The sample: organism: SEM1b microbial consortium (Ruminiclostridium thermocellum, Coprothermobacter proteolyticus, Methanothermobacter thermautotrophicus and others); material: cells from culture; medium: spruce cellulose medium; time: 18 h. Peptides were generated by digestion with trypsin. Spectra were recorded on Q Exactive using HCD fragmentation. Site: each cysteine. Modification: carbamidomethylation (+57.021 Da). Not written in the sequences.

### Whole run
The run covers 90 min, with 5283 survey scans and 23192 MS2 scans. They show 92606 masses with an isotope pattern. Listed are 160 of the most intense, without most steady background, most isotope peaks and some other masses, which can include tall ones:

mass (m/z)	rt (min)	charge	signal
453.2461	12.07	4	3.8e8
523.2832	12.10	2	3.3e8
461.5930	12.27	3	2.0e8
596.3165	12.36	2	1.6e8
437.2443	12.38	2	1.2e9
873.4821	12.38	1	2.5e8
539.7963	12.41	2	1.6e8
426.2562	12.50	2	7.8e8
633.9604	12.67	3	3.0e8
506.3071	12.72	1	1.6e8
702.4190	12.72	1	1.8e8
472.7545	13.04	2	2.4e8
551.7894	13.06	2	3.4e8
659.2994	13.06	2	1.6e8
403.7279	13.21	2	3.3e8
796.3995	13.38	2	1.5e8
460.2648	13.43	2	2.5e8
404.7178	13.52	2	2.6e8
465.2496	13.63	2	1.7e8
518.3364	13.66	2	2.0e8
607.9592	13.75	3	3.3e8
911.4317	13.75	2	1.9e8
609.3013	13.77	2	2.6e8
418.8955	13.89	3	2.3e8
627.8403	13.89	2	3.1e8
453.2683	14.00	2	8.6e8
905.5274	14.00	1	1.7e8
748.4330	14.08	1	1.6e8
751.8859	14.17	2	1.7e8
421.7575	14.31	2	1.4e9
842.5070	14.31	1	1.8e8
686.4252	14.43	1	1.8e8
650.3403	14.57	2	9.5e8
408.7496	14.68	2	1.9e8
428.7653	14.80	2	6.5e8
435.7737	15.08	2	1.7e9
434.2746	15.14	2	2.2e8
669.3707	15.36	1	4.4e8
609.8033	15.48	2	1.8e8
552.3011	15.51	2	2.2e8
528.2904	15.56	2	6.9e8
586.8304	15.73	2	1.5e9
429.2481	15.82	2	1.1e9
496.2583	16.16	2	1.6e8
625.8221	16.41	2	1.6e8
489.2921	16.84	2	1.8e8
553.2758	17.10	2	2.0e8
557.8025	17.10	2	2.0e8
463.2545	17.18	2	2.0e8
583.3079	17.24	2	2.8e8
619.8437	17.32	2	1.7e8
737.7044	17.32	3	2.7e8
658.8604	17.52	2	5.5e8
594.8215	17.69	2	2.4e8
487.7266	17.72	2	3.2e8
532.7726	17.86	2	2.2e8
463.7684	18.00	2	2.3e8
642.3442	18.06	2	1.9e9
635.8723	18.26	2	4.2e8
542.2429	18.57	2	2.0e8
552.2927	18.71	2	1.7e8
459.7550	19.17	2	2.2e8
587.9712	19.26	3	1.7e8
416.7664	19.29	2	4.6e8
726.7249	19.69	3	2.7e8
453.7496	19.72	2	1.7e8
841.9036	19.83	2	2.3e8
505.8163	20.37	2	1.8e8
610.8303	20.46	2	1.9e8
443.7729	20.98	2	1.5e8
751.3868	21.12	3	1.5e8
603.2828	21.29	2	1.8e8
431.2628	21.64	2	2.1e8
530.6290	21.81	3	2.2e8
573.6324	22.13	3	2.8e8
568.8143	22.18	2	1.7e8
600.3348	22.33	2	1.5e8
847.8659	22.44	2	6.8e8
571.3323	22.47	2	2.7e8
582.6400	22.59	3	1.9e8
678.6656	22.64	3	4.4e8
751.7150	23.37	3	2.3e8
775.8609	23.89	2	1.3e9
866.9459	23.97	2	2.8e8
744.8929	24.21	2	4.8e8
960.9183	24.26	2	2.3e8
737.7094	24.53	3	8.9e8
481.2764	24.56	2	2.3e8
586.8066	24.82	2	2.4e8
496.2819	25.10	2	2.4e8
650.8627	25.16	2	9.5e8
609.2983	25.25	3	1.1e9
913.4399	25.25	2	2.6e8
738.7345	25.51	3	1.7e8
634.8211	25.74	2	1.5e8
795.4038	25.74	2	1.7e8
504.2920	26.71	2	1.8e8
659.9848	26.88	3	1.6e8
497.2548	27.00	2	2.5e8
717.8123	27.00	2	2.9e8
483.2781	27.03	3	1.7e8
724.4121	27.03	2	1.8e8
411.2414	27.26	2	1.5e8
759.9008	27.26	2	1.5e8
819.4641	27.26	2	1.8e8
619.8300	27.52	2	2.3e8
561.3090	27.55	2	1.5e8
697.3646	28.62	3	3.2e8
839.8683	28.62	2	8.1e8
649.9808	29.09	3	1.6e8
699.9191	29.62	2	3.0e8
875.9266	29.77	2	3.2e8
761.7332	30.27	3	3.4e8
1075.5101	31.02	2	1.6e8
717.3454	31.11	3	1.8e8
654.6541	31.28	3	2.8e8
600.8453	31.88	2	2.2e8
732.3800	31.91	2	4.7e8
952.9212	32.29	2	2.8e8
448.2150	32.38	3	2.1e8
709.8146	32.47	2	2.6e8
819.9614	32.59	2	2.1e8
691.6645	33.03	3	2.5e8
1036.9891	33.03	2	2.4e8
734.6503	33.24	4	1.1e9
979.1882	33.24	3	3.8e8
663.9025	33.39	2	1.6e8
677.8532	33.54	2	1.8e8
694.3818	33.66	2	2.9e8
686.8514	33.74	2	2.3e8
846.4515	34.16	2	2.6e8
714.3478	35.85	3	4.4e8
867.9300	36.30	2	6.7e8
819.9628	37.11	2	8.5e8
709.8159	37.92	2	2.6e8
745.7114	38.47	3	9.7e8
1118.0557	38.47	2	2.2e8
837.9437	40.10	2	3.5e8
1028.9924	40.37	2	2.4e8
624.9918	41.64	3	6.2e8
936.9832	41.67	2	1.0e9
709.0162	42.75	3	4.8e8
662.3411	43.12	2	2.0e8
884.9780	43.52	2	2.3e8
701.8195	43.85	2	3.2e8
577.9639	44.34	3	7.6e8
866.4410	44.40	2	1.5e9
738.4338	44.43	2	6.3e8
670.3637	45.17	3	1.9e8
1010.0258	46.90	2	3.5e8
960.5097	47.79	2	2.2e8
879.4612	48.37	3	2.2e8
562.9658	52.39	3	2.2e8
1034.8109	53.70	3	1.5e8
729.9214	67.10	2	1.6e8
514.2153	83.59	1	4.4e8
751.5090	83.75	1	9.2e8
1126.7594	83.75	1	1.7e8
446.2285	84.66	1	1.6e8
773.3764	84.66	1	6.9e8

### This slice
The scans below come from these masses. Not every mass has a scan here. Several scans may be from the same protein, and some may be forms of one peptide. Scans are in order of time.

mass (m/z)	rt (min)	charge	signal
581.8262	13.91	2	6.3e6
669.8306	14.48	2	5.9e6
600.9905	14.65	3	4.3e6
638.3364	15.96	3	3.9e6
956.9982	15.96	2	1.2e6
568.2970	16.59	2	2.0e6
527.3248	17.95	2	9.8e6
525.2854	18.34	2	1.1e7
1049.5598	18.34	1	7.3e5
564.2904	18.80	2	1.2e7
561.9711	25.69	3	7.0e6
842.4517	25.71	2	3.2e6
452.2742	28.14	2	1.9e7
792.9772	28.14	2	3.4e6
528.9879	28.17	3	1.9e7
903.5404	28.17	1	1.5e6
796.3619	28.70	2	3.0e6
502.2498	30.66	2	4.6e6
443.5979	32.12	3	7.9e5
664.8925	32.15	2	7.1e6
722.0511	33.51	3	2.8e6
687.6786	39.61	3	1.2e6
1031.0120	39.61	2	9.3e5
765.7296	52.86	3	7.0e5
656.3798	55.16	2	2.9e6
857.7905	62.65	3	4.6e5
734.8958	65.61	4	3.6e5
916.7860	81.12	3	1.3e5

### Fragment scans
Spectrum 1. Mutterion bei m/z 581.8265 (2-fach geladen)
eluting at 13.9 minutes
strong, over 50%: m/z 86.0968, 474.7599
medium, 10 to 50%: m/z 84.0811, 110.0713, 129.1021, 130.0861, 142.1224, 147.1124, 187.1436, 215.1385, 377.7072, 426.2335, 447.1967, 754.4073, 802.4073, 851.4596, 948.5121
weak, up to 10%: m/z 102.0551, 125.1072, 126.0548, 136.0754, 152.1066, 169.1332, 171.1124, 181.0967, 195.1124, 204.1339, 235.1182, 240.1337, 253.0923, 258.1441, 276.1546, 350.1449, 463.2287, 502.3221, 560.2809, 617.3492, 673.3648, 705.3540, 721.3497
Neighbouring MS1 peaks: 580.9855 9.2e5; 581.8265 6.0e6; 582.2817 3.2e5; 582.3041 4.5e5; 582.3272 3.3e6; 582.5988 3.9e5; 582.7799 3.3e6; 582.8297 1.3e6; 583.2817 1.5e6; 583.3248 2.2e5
Assigned peaks: 147.1124: y_1 | 276.1546: y_2 | 502.3221: y_4 | 617.3492: y_5 | 754.4073: y_6 | 377.7072: y_6^2 | 851.4596: y_7 | 426.2335: y_7^2 | 948.5121: y_8 | 474.7599: y_8^2 | 215.1385: b_2 | 129.1021: y_1-H2O | 130.0861: y_1-NH3 | 258.1441: y_2-H2O | 187.1436: a_2 | 195.1124: int PP | 235.1182: int PH | 253.0923: int HD | 350.1449: int PHD | 447.1967: int PPHD | 463.2287: int PHDI | 560.2809: int PPHDI | 673.3648: int PPHDIL | 705.3540: int PHDILE | 84.0811: imm(K-NH3) | 86.0968: imm(L/I) | 102.0551: imm(E) | 110.0713: imm(H)
Candidate: LTPPHDILEK, near certain, 99%

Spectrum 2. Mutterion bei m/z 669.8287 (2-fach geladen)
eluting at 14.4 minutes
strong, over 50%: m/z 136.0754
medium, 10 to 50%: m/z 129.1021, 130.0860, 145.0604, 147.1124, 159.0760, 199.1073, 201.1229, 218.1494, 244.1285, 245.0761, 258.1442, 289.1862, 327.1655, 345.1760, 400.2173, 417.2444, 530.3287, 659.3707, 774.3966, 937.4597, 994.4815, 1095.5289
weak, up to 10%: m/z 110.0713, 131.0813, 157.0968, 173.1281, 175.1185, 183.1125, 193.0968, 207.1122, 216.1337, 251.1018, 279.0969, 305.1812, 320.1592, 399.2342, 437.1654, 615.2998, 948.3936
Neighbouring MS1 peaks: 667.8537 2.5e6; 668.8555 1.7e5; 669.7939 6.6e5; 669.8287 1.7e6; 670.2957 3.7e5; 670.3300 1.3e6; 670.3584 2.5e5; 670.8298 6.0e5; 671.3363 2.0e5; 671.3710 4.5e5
Assigned peaks: 147.1124: y_1 | 218.1494: y_2 | 289.1862: y_3 | 417.2444: y_4 | 530.3287: y_5 | 659.3707: y_6 | 774.3966: y_7 | 937.4597: y_8 | 994.4815: y_9 | 1095.5289: y_10 | 145.0604: b_2 | 244.1285: b_3 | 345.1760: b_4 | 129.1021: y_1-H2O | 130.0860: y_1-NH3 | 201.1229: y_2-NH3 | 399.2342: y_4-H2O | 400.2173: y_4-NH3 | 327.1655: b_4-H2O | 216.1337: a_3 | 131.0813: int TG-CO | 157.0968: int GV | 159.0760: int TG | 245.0761: int DE | 251.1018: int YD-CO | 258.1442: int GVT | 279.0969: int YD | 437.1654: int TGYD | 136.0754: imm(Y)
Candidate: SGVTGYDELQAAK, near certain, 99%

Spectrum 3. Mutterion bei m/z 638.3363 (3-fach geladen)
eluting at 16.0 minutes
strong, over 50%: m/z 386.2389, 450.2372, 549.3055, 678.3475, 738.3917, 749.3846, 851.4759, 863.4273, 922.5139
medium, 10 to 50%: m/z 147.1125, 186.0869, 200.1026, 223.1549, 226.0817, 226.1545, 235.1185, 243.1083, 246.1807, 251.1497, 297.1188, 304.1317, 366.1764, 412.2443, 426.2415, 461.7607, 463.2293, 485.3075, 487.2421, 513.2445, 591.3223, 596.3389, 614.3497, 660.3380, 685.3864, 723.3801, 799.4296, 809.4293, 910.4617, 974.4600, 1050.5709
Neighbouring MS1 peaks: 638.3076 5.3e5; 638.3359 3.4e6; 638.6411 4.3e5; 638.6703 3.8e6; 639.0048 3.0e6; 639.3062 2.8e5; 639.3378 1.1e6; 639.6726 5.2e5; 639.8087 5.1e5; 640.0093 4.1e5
Assigned peaks: 147.1125: y_1 | 246.1807: y_2 | 450.2372: y_4 | 549.3055: y_5 | 678.3475: y_6 | 749.3846: y_7 | 863.4273: y_8 | 226.1545: b_2 | 591.3223: b_5 | 738.3917: b_6 | 851.4759: b_7 | 426.2415: b_7^2 | 922.5139: b_8 | 461.7607: b_8^2 | 1050.5709: b_9 | 386.2389: y_4-CH4SO | 485.3075: y_5-CH4SO | 614.3497: y_6-CH4SO | 660.3380: y_6-H2O | 685.3864: y_7-CH4SO | 799.4296: y_8-CH4SO | 974.4600: y_9-NH3 | 487.2421: y_9-H2O^2 | 723.3801: b_13-H2O^2 | 186.0869: int NA | 200.1026: int AQ | 223.1549: int HI-CO | 235.1185: int PH | 243.1083: int QN | 251.1497: int HI | 304.1317: int VGM[Oxidation] | 366.1764: int HID | 463.2293: int PHID | 513.2445: int HIDF
Candidate: KPHIDFLAQNAEVGM[Oxidation]VK, near certain, 99%

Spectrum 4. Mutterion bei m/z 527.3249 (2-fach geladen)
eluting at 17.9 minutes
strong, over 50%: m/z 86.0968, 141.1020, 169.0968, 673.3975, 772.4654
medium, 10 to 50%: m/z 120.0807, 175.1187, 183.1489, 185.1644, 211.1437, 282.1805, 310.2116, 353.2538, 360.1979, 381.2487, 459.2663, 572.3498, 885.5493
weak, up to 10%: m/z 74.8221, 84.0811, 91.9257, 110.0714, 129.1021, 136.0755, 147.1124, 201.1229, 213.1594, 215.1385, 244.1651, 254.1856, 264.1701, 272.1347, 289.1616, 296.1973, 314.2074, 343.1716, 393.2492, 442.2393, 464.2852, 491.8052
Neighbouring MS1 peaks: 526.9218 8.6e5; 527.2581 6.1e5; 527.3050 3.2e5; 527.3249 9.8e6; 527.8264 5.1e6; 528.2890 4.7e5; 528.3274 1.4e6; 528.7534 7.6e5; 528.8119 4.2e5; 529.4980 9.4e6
Assigned peaks: 175.1187: y_1 | 289.1616: y_2 | 360.1979: y_3 | 459.2663: y_4 | 572.3498: y_5 | 673.3975: y_6 | 772.4654: y_7 | 885.5493: y_8 | 491.8052: y_9^2 | 169.0968: b_2 | 282.1805: b_3 | 381.2487: b_4 | 272.1347: y_2-NH3 | 343.1716: y_3-NH3 | 442.2393: y_4-NH3 | 264.1701: b_3-H2O | 464.2852: b_5-H2O | 141.1020: a_2 | 254.1856: a_3 | 353.2538: a_4 | 183.1489: int PI-CO | 185.1644: int IV-CO | 201.1229: int VT | 211.1437: int PI | 213.1594: int IV | 215.1385: int TI | 296.1973: int IVT-H2O | 310.2116: int PIV | 314.2074: int IVT | 86.0968: imm(L/I)
Candidate: APIVTIVANR, near certain, 99%

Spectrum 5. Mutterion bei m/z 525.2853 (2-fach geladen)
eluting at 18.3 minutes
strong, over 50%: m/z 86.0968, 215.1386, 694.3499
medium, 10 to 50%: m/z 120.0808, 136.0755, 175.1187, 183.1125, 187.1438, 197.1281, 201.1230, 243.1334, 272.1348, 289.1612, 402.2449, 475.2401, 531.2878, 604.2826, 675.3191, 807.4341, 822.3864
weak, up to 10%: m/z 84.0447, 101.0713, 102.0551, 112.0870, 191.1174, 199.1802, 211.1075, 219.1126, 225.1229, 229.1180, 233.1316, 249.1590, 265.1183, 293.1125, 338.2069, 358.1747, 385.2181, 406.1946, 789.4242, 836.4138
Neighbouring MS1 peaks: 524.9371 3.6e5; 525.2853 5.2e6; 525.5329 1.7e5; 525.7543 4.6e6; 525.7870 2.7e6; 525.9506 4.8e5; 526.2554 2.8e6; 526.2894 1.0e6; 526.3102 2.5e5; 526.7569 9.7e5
Assigned peaks: 175.1187: y_1 | 289.1612: y_2 | 402.2449: y_3 | 531.2878: y_4 | 694.3499: y_5 | 807.4341: y_6 | 243.1334: b_2 | 272.1348: y_2-NH3 | 385.2181: y_3-NH3 | 789.4242: y_6-H2O | 225.1229: b_2-H2O | 338.2069: b_3-H2O | 102.0551: a_1 | 215.1386: a_2 | 265.1183: int YE-CO | 293.1125: int YE | 406.1946: int IYE | 84.0447: imm(E-H2O) | 86.0968: imm(L/I) | 112.0870: imm(R-NH3) | 136.0755: imm(Y)
Candidate: ELIYEINR, near certain, 99%

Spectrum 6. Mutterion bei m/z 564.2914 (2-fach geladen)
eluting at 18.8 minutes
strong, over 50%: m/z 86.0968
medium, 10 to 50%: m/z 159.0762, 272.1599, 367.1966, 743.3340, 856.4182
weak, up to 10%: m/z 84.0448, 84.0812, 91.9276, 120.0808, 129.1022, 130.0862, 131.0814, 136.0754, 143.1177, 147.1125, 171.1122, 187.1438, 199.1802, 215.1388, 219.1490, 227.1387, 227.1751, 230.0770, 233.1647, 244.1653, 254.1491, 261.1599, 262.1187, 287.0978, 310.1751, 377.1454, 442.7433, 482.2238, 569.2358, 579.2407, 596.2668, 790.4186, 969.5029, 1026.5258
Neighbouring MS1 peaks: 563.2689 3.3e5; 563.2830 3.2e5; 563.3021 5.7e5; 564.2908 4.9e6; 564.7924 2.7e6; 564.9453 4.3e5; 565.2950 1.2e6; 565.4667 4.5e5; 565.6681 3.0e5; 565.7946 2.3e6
Assigned peaks: 147.1125: y_1 | 310.1751: y_2 | 367.1966: y_3 | 482.2238: y_4 | 596.2668: y_5 | 743.3340: y_6 | 856.4182: y_7 | 969.5029: y_8 | 1026.5258: y_9 | 159.0762: b_2 | 272.1599: b_3 | 129.1022: y_1-H2O | 130.0862: y_1-NH3 | 579.2407: y_5-NH3 | 254.1491: b_3-H2O | 131.0814: a_2 | 244.1653: a_3 | 143.1177: int GI-CO | 171.1122: int GI | 199.1802: int II-CO | 227.1751: int II | 230.0770: int ND | 233.1647: int IF-CO | 261.1599: int IF | 262.1187: int FN | 287.0978: int NDG | 377.1454: int FND | 84.0812: imm(K-NH3) | 86.0968: imm(L/I) | 120.0808: imm(F) | 136.0754: imm(Y)
Candidate: TGIIFNDGYK, near certain, 99%

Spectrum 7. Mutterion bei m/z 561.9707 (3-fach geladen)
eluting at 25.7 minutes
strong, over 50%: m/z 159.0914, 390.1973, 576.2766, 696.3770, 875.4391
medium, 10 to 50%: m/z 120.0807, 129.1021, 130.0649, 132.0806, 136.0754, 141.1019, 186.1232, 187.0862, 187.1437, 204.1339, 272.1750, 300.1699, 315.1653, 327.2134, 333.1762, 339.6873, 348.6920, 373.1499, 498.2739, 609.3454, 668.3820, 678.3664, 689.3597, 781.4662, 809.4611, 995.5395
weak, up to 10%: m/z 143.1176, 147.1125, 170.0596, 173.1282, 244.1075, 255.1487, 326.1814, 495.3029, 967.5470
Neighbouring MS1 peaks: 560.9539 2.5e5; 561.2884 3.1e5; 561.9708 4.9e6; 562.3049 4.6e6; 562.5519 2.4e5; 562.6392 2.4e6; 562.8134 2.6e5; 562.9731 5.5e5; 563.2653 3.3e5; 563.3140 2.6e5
Assigned peaks: 147.1125: y_1 | 204.1339: y_2 | 333.1762: y_3 | 390.1973: y_4 | 576.2766: y_5 | 689.3597: y_6 | 875.4391: y_7 | 327.2134: b_3 | 495.3029: b_5 | 609.3454: b_6 | 696.3770: b_7 | 348.6920: b_7^2 | 809.4611: b_8 | 995.5395: b_9 | 498.2739: b_9^2 | 129.1021: y_1-H2O | 186.1232: y_2-H2O | 315.1653: y_3-H2O | 187.0862: y_4-NH3^2 | 678.3664: b_7-H2O | 339.6873: b_7-H2O^2 | 143.1176: a_2 | 668.3820: a_7 | 781.4662: a_8 | 967.5470: a_9 | 244.1075: int WG | 272.1750: int IW-CO | 300.1699: int IW | 373.1499: int WGE | 159.0914: imm(W)
Candidate: GLRPANSIWLWGEGK, near certain, 99%

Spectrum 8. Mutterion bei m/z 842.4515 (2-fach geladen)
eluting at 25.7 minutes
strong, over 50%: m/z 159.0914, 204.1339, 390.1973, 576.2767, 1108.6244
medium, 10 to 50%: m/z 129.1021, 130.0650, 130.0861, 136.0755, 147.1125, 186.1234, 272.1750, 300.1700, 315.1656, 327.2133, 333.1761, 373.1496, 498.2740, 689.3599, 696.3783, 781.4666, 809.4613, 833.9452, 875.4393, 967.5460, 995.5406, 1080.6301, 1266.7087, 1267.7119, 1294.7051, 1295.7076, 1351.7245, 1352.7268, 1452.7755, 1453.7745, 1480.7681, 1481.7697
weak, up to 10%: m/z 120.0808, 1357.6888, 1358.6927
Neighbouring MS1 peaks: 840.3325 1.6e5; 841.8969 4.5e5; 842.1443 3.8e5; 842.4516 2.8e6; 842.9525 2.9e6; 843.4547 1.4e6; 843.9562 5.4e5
Same neutral mass as scan 7, at another charge and at about the same time. Recurring here: that scan's b_9^2, y_1, y_2, y_3, y_4, y_5, y_6 and y_7.
Assigned peaks: 147.1125: y_1 | 204.1339: y_2 | 333.1761: y_3 | 390.1973: y_4 | 576.2767: y_5 | 689.3599: y_6 | 875.4393: y_7 | 1357.6888: y_12 | 327.2133: b_3 | 696.3783: b_7 | 809.4613: b_8 | 995.5406: b_9 | 498.2740: b_9^2 | 1108.6244: b_10 | 1294.7051: b_11 | 1351.7245: b_12 | 1480.7681: b_13 | 129.1021: y_1-H2O | 130.0861: y_1-NH3 | 186.1234: y_2-H2O | 315.1656: y_3-H2O | 781.4666: a_8 | 967.5460: a_9 | 1080.6301: a_10 | 1266.7087: a_11 | 1452.7755: a_13 | 833.9452: prec-NH3^2 | 272.1750: int IW-CO | 300.1700: int IW | 373.1496: int WGE | 159.0914: imm(W) | 1267.7119: a_11 iso1 | 1295.7076: b_11 iso1 | 1352.7268: b_12 iso1 | 1358.6927: y_12 iso1 | 1453.7745: a_13 iso1 | 1481.7697: b_13 iso1
Candidate: GLRPANSIWLWGEGK, near certain, 99%

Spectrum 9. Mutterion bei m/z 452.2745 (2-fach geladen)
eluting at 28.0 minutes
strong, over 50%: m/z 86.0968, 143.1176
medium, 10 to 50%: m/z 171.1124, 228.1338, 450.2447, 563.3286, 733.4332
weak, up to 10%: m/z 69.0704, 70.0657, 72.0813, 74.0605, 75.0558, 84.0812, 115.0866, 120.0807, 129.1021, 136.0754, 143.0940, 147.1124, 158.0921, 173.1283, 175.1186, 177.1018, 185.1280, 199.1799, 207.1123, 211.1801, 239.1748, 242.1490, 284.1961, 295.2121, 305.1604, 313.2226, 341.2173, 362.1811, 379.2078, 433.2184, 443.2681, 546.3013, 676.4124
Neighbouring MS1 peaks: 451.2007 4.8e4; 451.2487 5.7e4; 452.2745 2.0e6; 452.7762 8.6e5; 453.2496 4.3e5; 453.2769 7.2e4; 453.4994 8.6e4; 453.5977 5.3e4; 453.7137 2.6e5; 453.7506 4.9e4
Assigned peaks: 175.1186: y_1 | 379.2078: y_3 | 450.2447: y_4 | 563.3286: y_5 | 676.4124: y_6 | 733.4332: y_7 | 171.1124: b_2 | 228.1338: b_3 | 341.2173: b_4 | 158.0921: y_1-NH3 | 305.1604: y_2-NH3 | 362.1811: y_3-NH3 | 433.2184: y_4-NH3 | 546.3013: y_5-NH3 | 143.1176: a_2 | 313.2226: a_4 | 443.2681: prec-H2O^2 | 185.1280: int LA | 242.1490: int LAG | 284.1961: int IGI | 86.0968: imm(L/I) | 120.0807: imm(F)
Candidate: GIGILAGFR, near certain, 99%

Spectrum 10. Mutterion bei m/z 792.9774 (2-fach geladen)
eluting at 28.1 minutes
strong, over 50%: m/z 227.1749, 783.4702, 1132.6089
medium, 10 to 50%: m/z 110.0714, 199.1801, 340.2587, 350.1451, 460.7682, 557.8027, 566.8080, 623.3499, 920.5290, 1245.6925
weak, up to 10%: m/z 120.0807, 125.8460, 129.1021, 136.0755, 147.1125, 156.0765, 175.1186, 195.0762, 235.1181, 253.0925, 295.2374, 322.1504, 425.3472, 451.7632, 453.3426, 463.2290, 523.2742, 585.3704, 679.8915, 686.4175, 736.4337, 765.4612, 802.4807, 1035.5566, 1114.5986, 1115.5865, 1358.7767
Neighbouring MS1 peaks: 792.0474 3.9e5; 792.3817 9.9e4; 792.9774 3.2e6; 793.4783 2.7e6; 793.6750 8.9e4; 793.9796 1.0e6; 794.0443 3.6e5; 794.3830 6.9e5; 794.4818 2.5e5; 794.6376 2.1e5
Assigned peaks: 175.1186: y_1 | 585.3704: y_5 | 686.4175: y_6 | 783.4702: y_7 | 920.5290: y_8 | 460.7682: y_8^2 | 1035.5566: y_9 | 1132.6089: y_10 | 566.8080: y_10^2 | 1245.6925: y_11 | 623.3499: y_11^2 | 1358.7767: y_12 | 679.8915: y_12^2 | 736.4337: y_13^2 | 227.1749: b_2 | 340.2587: b_3 | 453.3426: b_4 | 802.4807: b_7 | 765.4612: y_7-H2O | 451.7632: y_8-H2O^2 | 1114.5986: y_10-H2O | 1115.5865: y_10-NH3 | 557.8027: y_10-H2O^2 | 199.1801: a_2 | 425.3472: a_4 | 235.1181: int HP | 253.0925: int DH | 350.1451: int PDH | 463.2290: int LPDH | 110.0714: imm(H)
Candidate: ILILPDHPTPLSLR, near certain, 99%

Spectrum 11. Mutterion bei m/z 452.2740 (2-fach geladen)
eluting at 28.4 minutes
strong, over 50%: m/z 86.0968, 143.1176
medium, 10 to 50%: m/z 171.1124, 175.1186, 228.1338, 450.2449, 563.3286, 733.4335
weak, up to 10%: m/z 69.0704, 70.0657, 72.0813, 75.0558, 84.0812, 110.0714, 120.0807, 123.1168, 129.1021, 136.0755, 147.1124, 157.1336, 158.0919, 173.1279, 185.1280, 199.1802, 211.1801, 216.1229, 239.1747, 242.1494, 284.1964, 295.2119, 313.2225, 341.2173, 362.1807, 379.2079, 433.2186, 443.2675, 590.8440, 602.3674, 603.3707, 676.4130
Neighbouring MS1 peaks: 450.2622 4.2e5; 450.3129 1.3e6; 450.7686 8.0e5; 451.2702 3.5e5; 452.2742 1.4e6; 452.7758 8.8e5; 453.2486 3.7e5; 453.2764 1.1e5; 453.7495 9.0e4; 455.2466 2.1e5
The same precursor as scan 9 and at about the same time. Shared peaks include that scan's b_3, b_4, y_1, y_3, y_4, y_5, y_6 and y_7.
Assigned peaks: 175.1186: y_1 | 379.2079: y_3 | 450.2449: y_4 | 563.3286: y_5 | 676.4130: y_6 | 733.4335: y_7 | 171.1124: b_2 | 228.1338: b_3 | 341.2173: b_4 | 158.0919: y_1-NH3 | 362.1807: y_3-NH3 | 433.2186: y_4-NH3 | 143.1176: a_2 | 313.2225: a_4 | 443.2675: prec-H2O^2 | 157.1336: int LA-CO | 185.1280: int LA | 242.1494: int LAG | 284.1964: int IGI | 86.0968: imm(L/I) | 120.0807: imm(F)
Candidate: GIGILAGFR, near certain, 99%

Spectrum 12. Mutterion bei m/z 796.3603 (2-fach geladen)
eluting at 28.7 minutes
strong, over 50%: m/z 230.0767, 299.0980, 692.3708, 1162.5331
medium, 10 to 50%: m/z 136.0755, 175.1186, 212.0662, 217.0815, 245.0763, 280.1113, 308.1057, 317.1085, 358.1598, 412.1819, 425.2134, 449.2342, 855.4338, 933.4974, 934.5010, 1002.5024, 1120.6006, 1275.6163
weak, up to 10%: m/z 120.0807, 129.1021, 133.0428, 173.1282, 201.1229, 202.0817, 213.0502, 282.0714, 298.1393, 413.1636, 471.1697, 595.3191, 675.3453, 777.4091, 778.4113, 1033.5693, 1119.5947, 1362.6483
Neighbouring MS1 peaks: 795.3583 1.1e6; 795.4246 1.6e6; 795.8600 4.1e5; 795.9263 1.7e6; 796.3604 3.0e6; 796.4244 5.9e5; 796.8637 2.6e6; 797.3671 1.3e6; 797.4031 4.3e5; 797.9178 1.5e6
Assigned peaks: 175.1186: y_1 | 425.2134: y_3 | 595.3191: y_5 | 692.3708: y_6 | 855.4338: y_7 | 1002.5024: y_8 | 1162.5331: y_9 | 1275.6163: y_10 | 1362.6483: y_11 | 230.0767: b_2 | 317.1085: b_3 | 675.3453: y_6-NH3 | 212.0662: b_2-H2O | 213.0502: b_2-NH3 | 299.0980: b_3-H2O | 412.1819: b_4-H2O | 413.1636: b_4-NH3 | 202.0817: a_2 | 173.1282: int SI-CO | 201.1229: int SI | 280.1113: int CF-CO | 308.1057: int CF | 471.1697: int CFY | 120.0807: imm(F) | 133.0428: imm(C(cam)) | 136.0755: imm(Y)
Candidate: NDSICFYPGISYR, near certain, 99%
Probable co-eluting peptide: DELLSVGVSQISAGSK, 2+, precursor 795.43. Ions: 245.0763: b_2 | 358.1598: b_3 | 449.2342: y_5 | 777.4091: y_8 | 933.4974: y_10 | 1119.5947: y_12

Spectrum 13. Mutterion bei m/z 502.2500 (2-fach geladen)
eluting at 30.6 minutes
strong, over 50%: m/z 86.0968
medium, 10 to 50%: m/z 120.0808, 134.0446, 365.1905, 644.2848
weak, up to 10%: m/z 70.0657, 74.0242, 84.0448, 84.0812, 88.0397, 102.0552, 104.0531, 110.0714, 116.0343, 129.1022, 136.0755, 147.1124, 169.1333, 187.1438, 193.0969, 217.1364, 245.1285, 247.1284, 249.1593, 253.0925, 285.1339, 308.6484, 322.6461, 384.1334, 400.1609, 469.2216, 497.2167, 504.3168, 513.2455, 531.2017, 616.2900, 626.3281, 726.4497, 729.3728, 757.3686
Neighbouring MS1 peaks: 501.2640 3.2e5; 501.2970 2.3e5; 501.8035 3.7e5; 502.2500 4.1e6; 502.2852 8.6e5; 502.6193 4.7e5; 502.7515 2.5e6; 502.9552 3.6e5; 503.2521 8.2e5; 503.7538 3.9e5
Assigned peaks: 134.0446: y_1 | 247.1284: y_2 | 245.1285: b_2 | 497.2167: b_4 | 644.2848: b_5 | 322.6461: b_5^2 | 757.3686: b_6 | 116.0343: y_1-H2O | 626.3281: y_5-H2O | 217.1364: a_2 | 469.2216: a_4 | 616.2900: a_5 | 729.3728: a_6 | 253.0925: int DH | 285.1339: int HF | 384.1334: int MDH | 400.1609: int DHF | 513.2455: int DHFI | 531.2017: int MDHF | 86.0968: imm(L/I) | 88.0397: imm(D) | 104.0531: imm(M) | 110.0714: imm(H) | 120.0808: imm(F)
Candidate: LMDHFILD, very likely, 95%

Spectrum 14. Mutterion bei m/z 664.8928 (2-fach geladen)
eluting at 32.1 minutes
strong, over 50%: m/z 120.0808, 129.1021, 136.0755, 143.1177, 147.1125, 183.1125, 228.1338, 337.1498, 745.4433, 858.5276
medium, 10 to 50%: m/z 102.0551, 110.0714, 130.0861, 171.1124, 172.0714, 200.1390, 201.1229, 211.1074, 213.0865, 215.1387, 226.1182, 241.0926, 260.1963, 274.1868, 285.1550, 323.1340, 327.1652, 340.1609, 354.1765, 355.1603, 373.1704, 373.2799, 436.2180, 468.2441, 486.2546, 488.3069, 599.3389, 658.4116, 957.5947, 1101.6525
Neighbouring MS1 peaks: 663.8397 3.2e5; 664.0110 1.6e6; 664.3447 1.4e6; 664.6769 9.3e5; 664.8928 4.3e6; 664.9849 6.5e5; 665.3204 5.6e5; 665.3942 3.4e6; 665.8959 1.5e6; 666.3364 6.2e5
Assigned peaks: 147.1125: y_1 | 260.1963: y_2 | 373.2799: y_3 | 488.3069: y_4 | 658.4116: y_6 | 745.4433: y_7 | 858.5276: y_8 | 957.5947: y_9 | 1101.6525: y_11 | 228.1338: b_2 | 285.1550: b_3 | 129.1021: y_1-H2O | 130.0861: y_1-NH3 | 599.3389: y_12-H2O^2 | 211.1074: b_2-NH3 | 354.1765: b_4-H2O | 355.1603: b_4-NH3 | 200.1390: a_2 | 143.1177: int AV-CO | 171.1124: int AV | 172.0714: int NG | 183.1125: int IS-H2O | 201.1229: int IS | 373.1704: int SAVD
Candidate: LNGSVISAVDLIK, near certain, 99%

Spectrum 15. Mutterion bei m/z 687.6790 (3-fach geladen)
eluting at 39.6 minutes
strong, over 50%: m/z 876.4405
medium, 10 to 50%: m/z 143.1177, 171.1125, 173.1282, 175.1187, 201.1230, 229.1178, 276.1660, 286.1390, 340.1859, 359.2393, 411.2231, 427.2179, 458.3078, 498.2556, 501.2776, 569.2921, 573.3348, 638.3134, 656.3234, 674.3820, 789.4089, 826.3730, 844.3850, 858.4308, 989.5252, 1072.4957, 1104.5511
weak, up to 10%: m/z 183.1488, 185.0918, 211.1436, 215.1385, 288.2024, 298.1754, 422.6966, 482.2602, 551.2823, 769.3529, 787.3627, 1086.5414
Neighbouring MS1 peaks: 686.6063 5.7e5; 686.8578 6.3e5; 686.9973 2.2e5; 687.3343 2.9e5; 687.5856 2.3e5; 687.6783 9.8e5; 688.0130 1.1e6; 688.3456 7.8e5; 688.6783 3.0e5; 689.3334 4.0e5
Assigned peaks: 175.1187: y_1 | 288.2024: y_2 | 359.2393: y_3 | 458.3078: y_4 | 573.3348: y_5 | 674.3820: y_6 | 789.4089: y_7 | 876.4405: y_8 | 989.5252: y_9 | 1104.5511: y_10 | 185.0918: b_2 | 298.1754: b_3 | 427.2179: b_4 | 498.2556: b_5 | 569.2921: b_6 | 656.3234: b_7 | 787.3627: b_8 | 844.3850: b_9 | 1072.4957: b_11 | 858.4308: y_8-H2O | 1086.5414: y_10-H2O | 551.2823: b_6-H2O | 638.3134: b_7-H2O | 769.3529: b_8-H2O | 826.3730: b_9-H2O | 143.1177: int GI-CO | 171.1125: int GI | 173.1282: int LS-CO | 183.1488: int PL-CO | 201.1230: int LS | 211.1436: int PL | 229.1178: int ID | 286.1390: int GID | 340.1859: int PLE | 411.2231: int PLEA | 482.2602: int PLEAA
Candidate: SPLEAASMGIDLSDTDVAIR, near certain, 98%

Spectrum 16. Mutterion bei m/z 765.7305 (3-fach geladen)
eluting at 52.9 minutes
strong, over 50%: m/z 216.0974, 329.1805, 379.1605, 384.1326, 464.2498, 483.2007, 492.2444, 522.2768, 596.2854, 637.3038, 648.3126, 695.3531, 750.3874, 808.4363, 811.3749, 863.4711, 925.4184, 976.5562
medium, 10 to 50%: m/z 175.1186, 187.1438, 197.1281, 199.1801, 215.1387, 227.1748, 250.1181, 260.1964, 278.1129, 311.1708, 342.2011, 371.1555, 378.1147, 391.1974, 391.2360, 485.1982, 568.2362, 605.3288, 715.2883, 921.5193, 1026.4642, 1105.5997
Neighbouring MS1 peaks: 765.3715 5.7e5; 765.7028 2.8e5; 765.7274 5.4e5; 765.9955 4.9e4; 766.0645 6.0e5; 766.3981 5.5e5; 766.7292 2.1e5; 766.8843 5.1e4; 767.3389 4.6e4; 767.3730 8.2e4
Assigned peaks: 260.1964: y_2 | 391.2360: y_3 | 522.2768: y_4 | 637.3038: y_5 | 750.3874: y_6 | 863.4711: y_7 | 976.5562: y_8 | 1105.5997: y_9 | 215.1387: b_2 | 329.1805: b_3 | 492.2444: b_4 | 605.3288: b_5 | 197.1281: b_2-H2O | 311.1708: b_3-H2O | 187.1438: a_2 | 464.2498: a_4 | 342.2011: int LLD | 371.1555: int PSGE | 378.1147: int DMM | 379.1605: int TNY | 391.1974: int NYL | 485.1982: int PSGEN
Candidate: ITNYLPSGENTEILLDMMIK, very likely, 90%
Probable co-eluting peptide: DMHVLVILTDMTNYCEALR, 3+, precursor 765.37. Ions: 175.1186: y_1 | 384.1326: b_3 | 483.2007: b_4 | 596.2854: b_5 | 648.3126: y_5 | 695.3531: b_6 | 808.4363: b_7 | 811.3749: y_6 | 921.5193: b_8 | 925.4184: y_7 | 1026.4642: y_8

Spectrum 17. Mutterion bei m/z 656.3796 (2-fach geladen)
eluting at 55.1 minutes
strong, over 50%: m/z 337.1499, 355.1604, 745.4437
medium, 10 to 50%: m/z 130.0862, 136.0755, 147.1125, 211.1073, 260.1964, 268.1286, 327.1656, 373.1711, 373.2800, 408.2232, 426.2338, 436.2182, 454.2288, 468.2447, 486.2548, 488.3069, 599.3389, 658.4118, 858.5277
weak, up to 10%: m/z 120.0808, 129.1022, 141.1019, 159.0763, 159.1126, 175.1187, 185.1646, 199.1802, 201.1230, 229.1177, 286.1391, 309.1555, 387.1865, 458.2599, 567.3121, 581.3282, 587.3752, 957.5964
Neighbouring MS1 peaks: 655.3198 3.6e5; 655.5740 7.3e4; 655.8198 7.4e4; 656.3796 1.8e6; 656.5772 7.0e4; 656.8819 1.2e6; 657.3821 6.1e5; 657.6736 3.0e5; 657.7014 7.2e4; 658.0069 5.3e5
Against scan 14, the neutral mass is about 17.03 Da lighter. The peaks in common include scan 14's y_1, y_2, y_3, y_4, y_6, y_7, y_8 and y_9. Shifted by that mass: scan 14's b_2 to 211.1073, b_3 to 268.1286.
Assigned peaks: 147.1125: y_1 | 260.1964: y_2 | 373.2800: y_3 | 488.3069: y_4 | 587.3752: y_5 | 658.4118: y_6 | 745.4437: y_7 | 858.5277: y_8 | 957.5964: y_9 | 211.1073: b_2 | 268.1286: b_3 | 355.1604: b_4 | 454.2288: b_5 | 567.3121: b_6 | 129.1022: y_1-H2O | 130.0862: y_1-NH3 | 337.1499: b_4-H2O | 436.2182: b_5-H2O | 327.1656: a_4 | 426.2338: a_5 | 159.0763: int SA | 201.1230: int IS | 229.1177: int DL | 286.1391: int AVD | 373.1711: int SAVD
Candidate: LN[Ammonia-loss]GSVISAVDLIK, likely, 75%; anything else, long shot, 25%

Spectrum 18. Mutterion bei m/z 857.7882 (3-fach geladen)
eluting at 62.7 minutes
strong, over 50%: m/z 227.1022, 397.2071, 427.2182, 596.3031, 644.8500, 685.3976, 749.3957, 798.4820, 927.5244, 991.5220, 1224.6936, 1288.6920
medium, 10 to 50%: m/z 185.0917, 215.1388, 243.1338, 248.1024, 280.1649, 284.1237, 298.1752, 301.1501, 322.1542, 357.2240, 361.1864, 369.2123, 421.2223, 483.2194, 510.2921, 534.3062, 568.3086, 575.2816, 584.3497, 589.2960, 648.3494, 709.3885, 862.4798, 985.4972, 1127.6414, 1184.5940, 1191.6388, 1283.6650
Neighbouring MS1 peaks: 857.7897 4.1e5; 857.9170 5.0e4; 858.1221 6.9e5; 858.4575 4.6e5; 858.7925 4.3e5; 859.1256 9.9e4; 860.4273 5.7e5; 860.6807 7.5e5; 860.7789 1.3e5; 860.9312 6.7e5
Assigned peaks: no ion series assigned
Candidate: no reliable match

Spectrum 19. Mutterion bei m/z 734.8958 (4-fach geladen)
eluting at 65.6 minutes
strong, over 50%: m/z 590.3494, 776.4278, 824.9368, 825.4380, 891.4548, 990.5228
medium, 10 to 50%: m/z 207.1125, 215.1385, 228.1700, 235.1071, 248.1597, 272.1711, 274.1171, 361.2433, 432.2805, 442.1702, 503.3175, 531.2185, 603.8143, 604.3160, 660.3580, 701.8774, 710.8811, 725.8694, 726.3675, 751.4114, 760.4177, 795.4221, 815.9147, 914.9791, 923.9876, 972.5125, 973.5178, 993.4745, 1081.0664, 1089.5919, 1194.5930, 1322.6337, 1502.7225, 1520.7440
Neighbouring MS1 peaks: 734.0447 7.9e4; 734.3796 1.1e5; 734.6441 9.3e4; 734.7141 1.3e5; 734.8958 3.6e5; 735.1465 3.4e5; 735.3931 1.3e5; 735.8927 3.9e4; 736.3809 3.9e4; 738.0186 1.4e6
Assigned peaks: no ion series assigned
Candidate: unknown
A peptide near this m/z would explain some peaks: VVKPFTDANPHITVEPTVVDWSAALTK, 4+, precursor 734.65. Ions: 248.1597: y_2 | 361.2433: y_3 | 432.2805: y_4 | 503.3175: y_5 | 590.3494: y_6 | 776.4278: y_7 | 891.4548: y_8 | 972.5125: b_9 | 990.5228: y_9 | 1089.5919: y_10

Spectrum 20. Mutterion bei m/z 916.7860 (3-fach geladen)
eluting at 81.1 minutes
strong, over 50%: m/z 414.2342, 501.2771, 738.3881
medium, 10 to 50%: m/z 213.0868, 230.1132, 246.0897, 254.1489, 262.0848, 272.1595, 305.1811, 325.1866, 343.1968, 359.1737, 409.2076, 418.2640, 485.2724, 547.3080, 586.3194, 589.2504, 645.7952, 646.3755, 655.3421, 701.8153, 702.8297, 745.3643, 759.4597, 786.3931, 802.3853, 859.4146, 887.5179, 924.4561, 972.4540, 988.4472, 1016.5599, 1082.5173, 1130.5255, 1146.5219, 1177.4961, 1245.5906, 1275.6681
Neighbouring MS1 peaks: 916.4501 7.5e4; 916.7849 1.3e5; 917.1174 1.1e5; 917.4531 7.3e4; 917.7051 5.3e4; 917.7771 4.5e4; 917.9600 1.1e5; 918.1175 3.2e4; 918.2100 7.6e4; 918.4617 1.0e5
Assigned peaks: no ion series assigned
Candidate: no reliable match

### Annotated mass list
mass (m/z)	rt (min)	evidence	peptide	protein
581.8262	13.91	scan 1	LTPPHDILEK	Proposed homoserine kinase (A3DEZ5)
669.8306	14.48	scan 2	SGVTGYDELQAAK	Proposed homoserine kinase (A3DEZ5)
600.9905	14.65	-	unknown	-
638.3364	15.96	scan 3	KPHIDFLAQNAEVGM[Oxidation]VK	Proposed homoserine kinase (A3DEZ5)
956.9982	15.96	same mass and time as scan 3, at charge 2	KPHIDFLAQNAEVGM[Oxidation]VK	Proposed homoserine kinase (A3DEZ5)
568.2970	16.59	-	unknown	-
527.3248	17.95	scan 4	APIVTIVANR	Pyruvate synthase subunit PorA (Pyruvate oxidoreductasealpha chain) (POR) (Pyruvic-ferredoxin oxidoreductase subunit alpha) (B5Y9Q8)
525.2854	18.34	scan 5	ELIYEINR	Proposed homoserine kinase (A3DEZ5)
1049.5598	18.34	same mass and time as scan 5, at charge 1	ELIYEINR	Proposed homoserine kinase (A3DEZ5)
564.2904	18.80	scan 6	TGIIFNDGYK	Proposed homoserine kinase (A3DEZ5)
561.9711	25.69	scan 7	GLRPANSIWLWGEGK	Proposed homoserine kinase (A3DEZ5)
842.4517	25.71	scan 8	GLRPANSIWLWGEGK	Proposed homoserine kinase (A3DEZ5)
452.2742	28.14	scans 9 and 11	GIGILAGFR	Proposed homoserine kinase (A3DEZ5)
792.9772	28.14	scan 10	ILILPDHPTPLSLR	Proposed homoserine kinase (A3DEZ5)
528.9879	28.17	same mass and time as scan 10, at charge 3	ILILPDHPTPLSLR	Proposed homoserine kinase (A3DEZ5)
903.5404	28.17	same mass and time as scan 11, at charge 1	GIGILAGFR	Proposed homoserine kinase (A3DEZ5)
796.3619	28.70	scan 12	NDSICFYPGISYR	Proposed homoserine kinase (A3DEZ5)
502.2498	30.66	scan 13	LMDHFILD	Proposed homoserine kinase (A3DEZ5)
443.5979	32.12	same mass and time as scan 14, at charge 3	LNGSVISAVDLIK	Proposed homoserine kinase (A3DEZ5)
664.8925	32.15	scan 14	LNGSVISAVDLIK	Proposed homoserine kinase (A3DEZ5)
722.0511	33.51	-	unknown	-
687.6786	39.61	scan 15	SPLEAASMGIDLSDTDVAIR	Proposed homoserine kinase (A3DEZ5)
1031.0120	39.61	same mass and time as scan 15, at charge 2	SPLEAASMGIDLSDTDVAIR	Proposed homoserine kinase (A3DEZ5)
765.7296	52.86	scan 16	ITNYLPSGENTEILLDMMIK	Proposed homoserine kinase (A3DEZ5)
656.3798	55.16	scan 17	LN[Ammonia-loss]GSVISAVDLIK (uncertain)	Proposed homoserine kinase (A3DEZ5), if the peptide is right
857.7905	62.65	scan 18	unknown	-
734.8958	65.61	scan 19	unknown	-
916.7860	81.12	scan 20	unknown	-

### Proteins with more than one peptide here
- Scans 1, 2, 3, 5, 6, 7, 8, 9, 10, 11, 12, 13, 14, 15 and 16: 13 peptides of Proposed homoserine kinase (Cthe_1292, A3DEZ5, Acetivibrio thermocellus). These scans cover residues 30-46, 76-95, 127-134, 138-150, 164-173, 175-194, 212-226, 239-260, 339-352 and 372-402 of its 402 residues. Scan 17 may belong here too.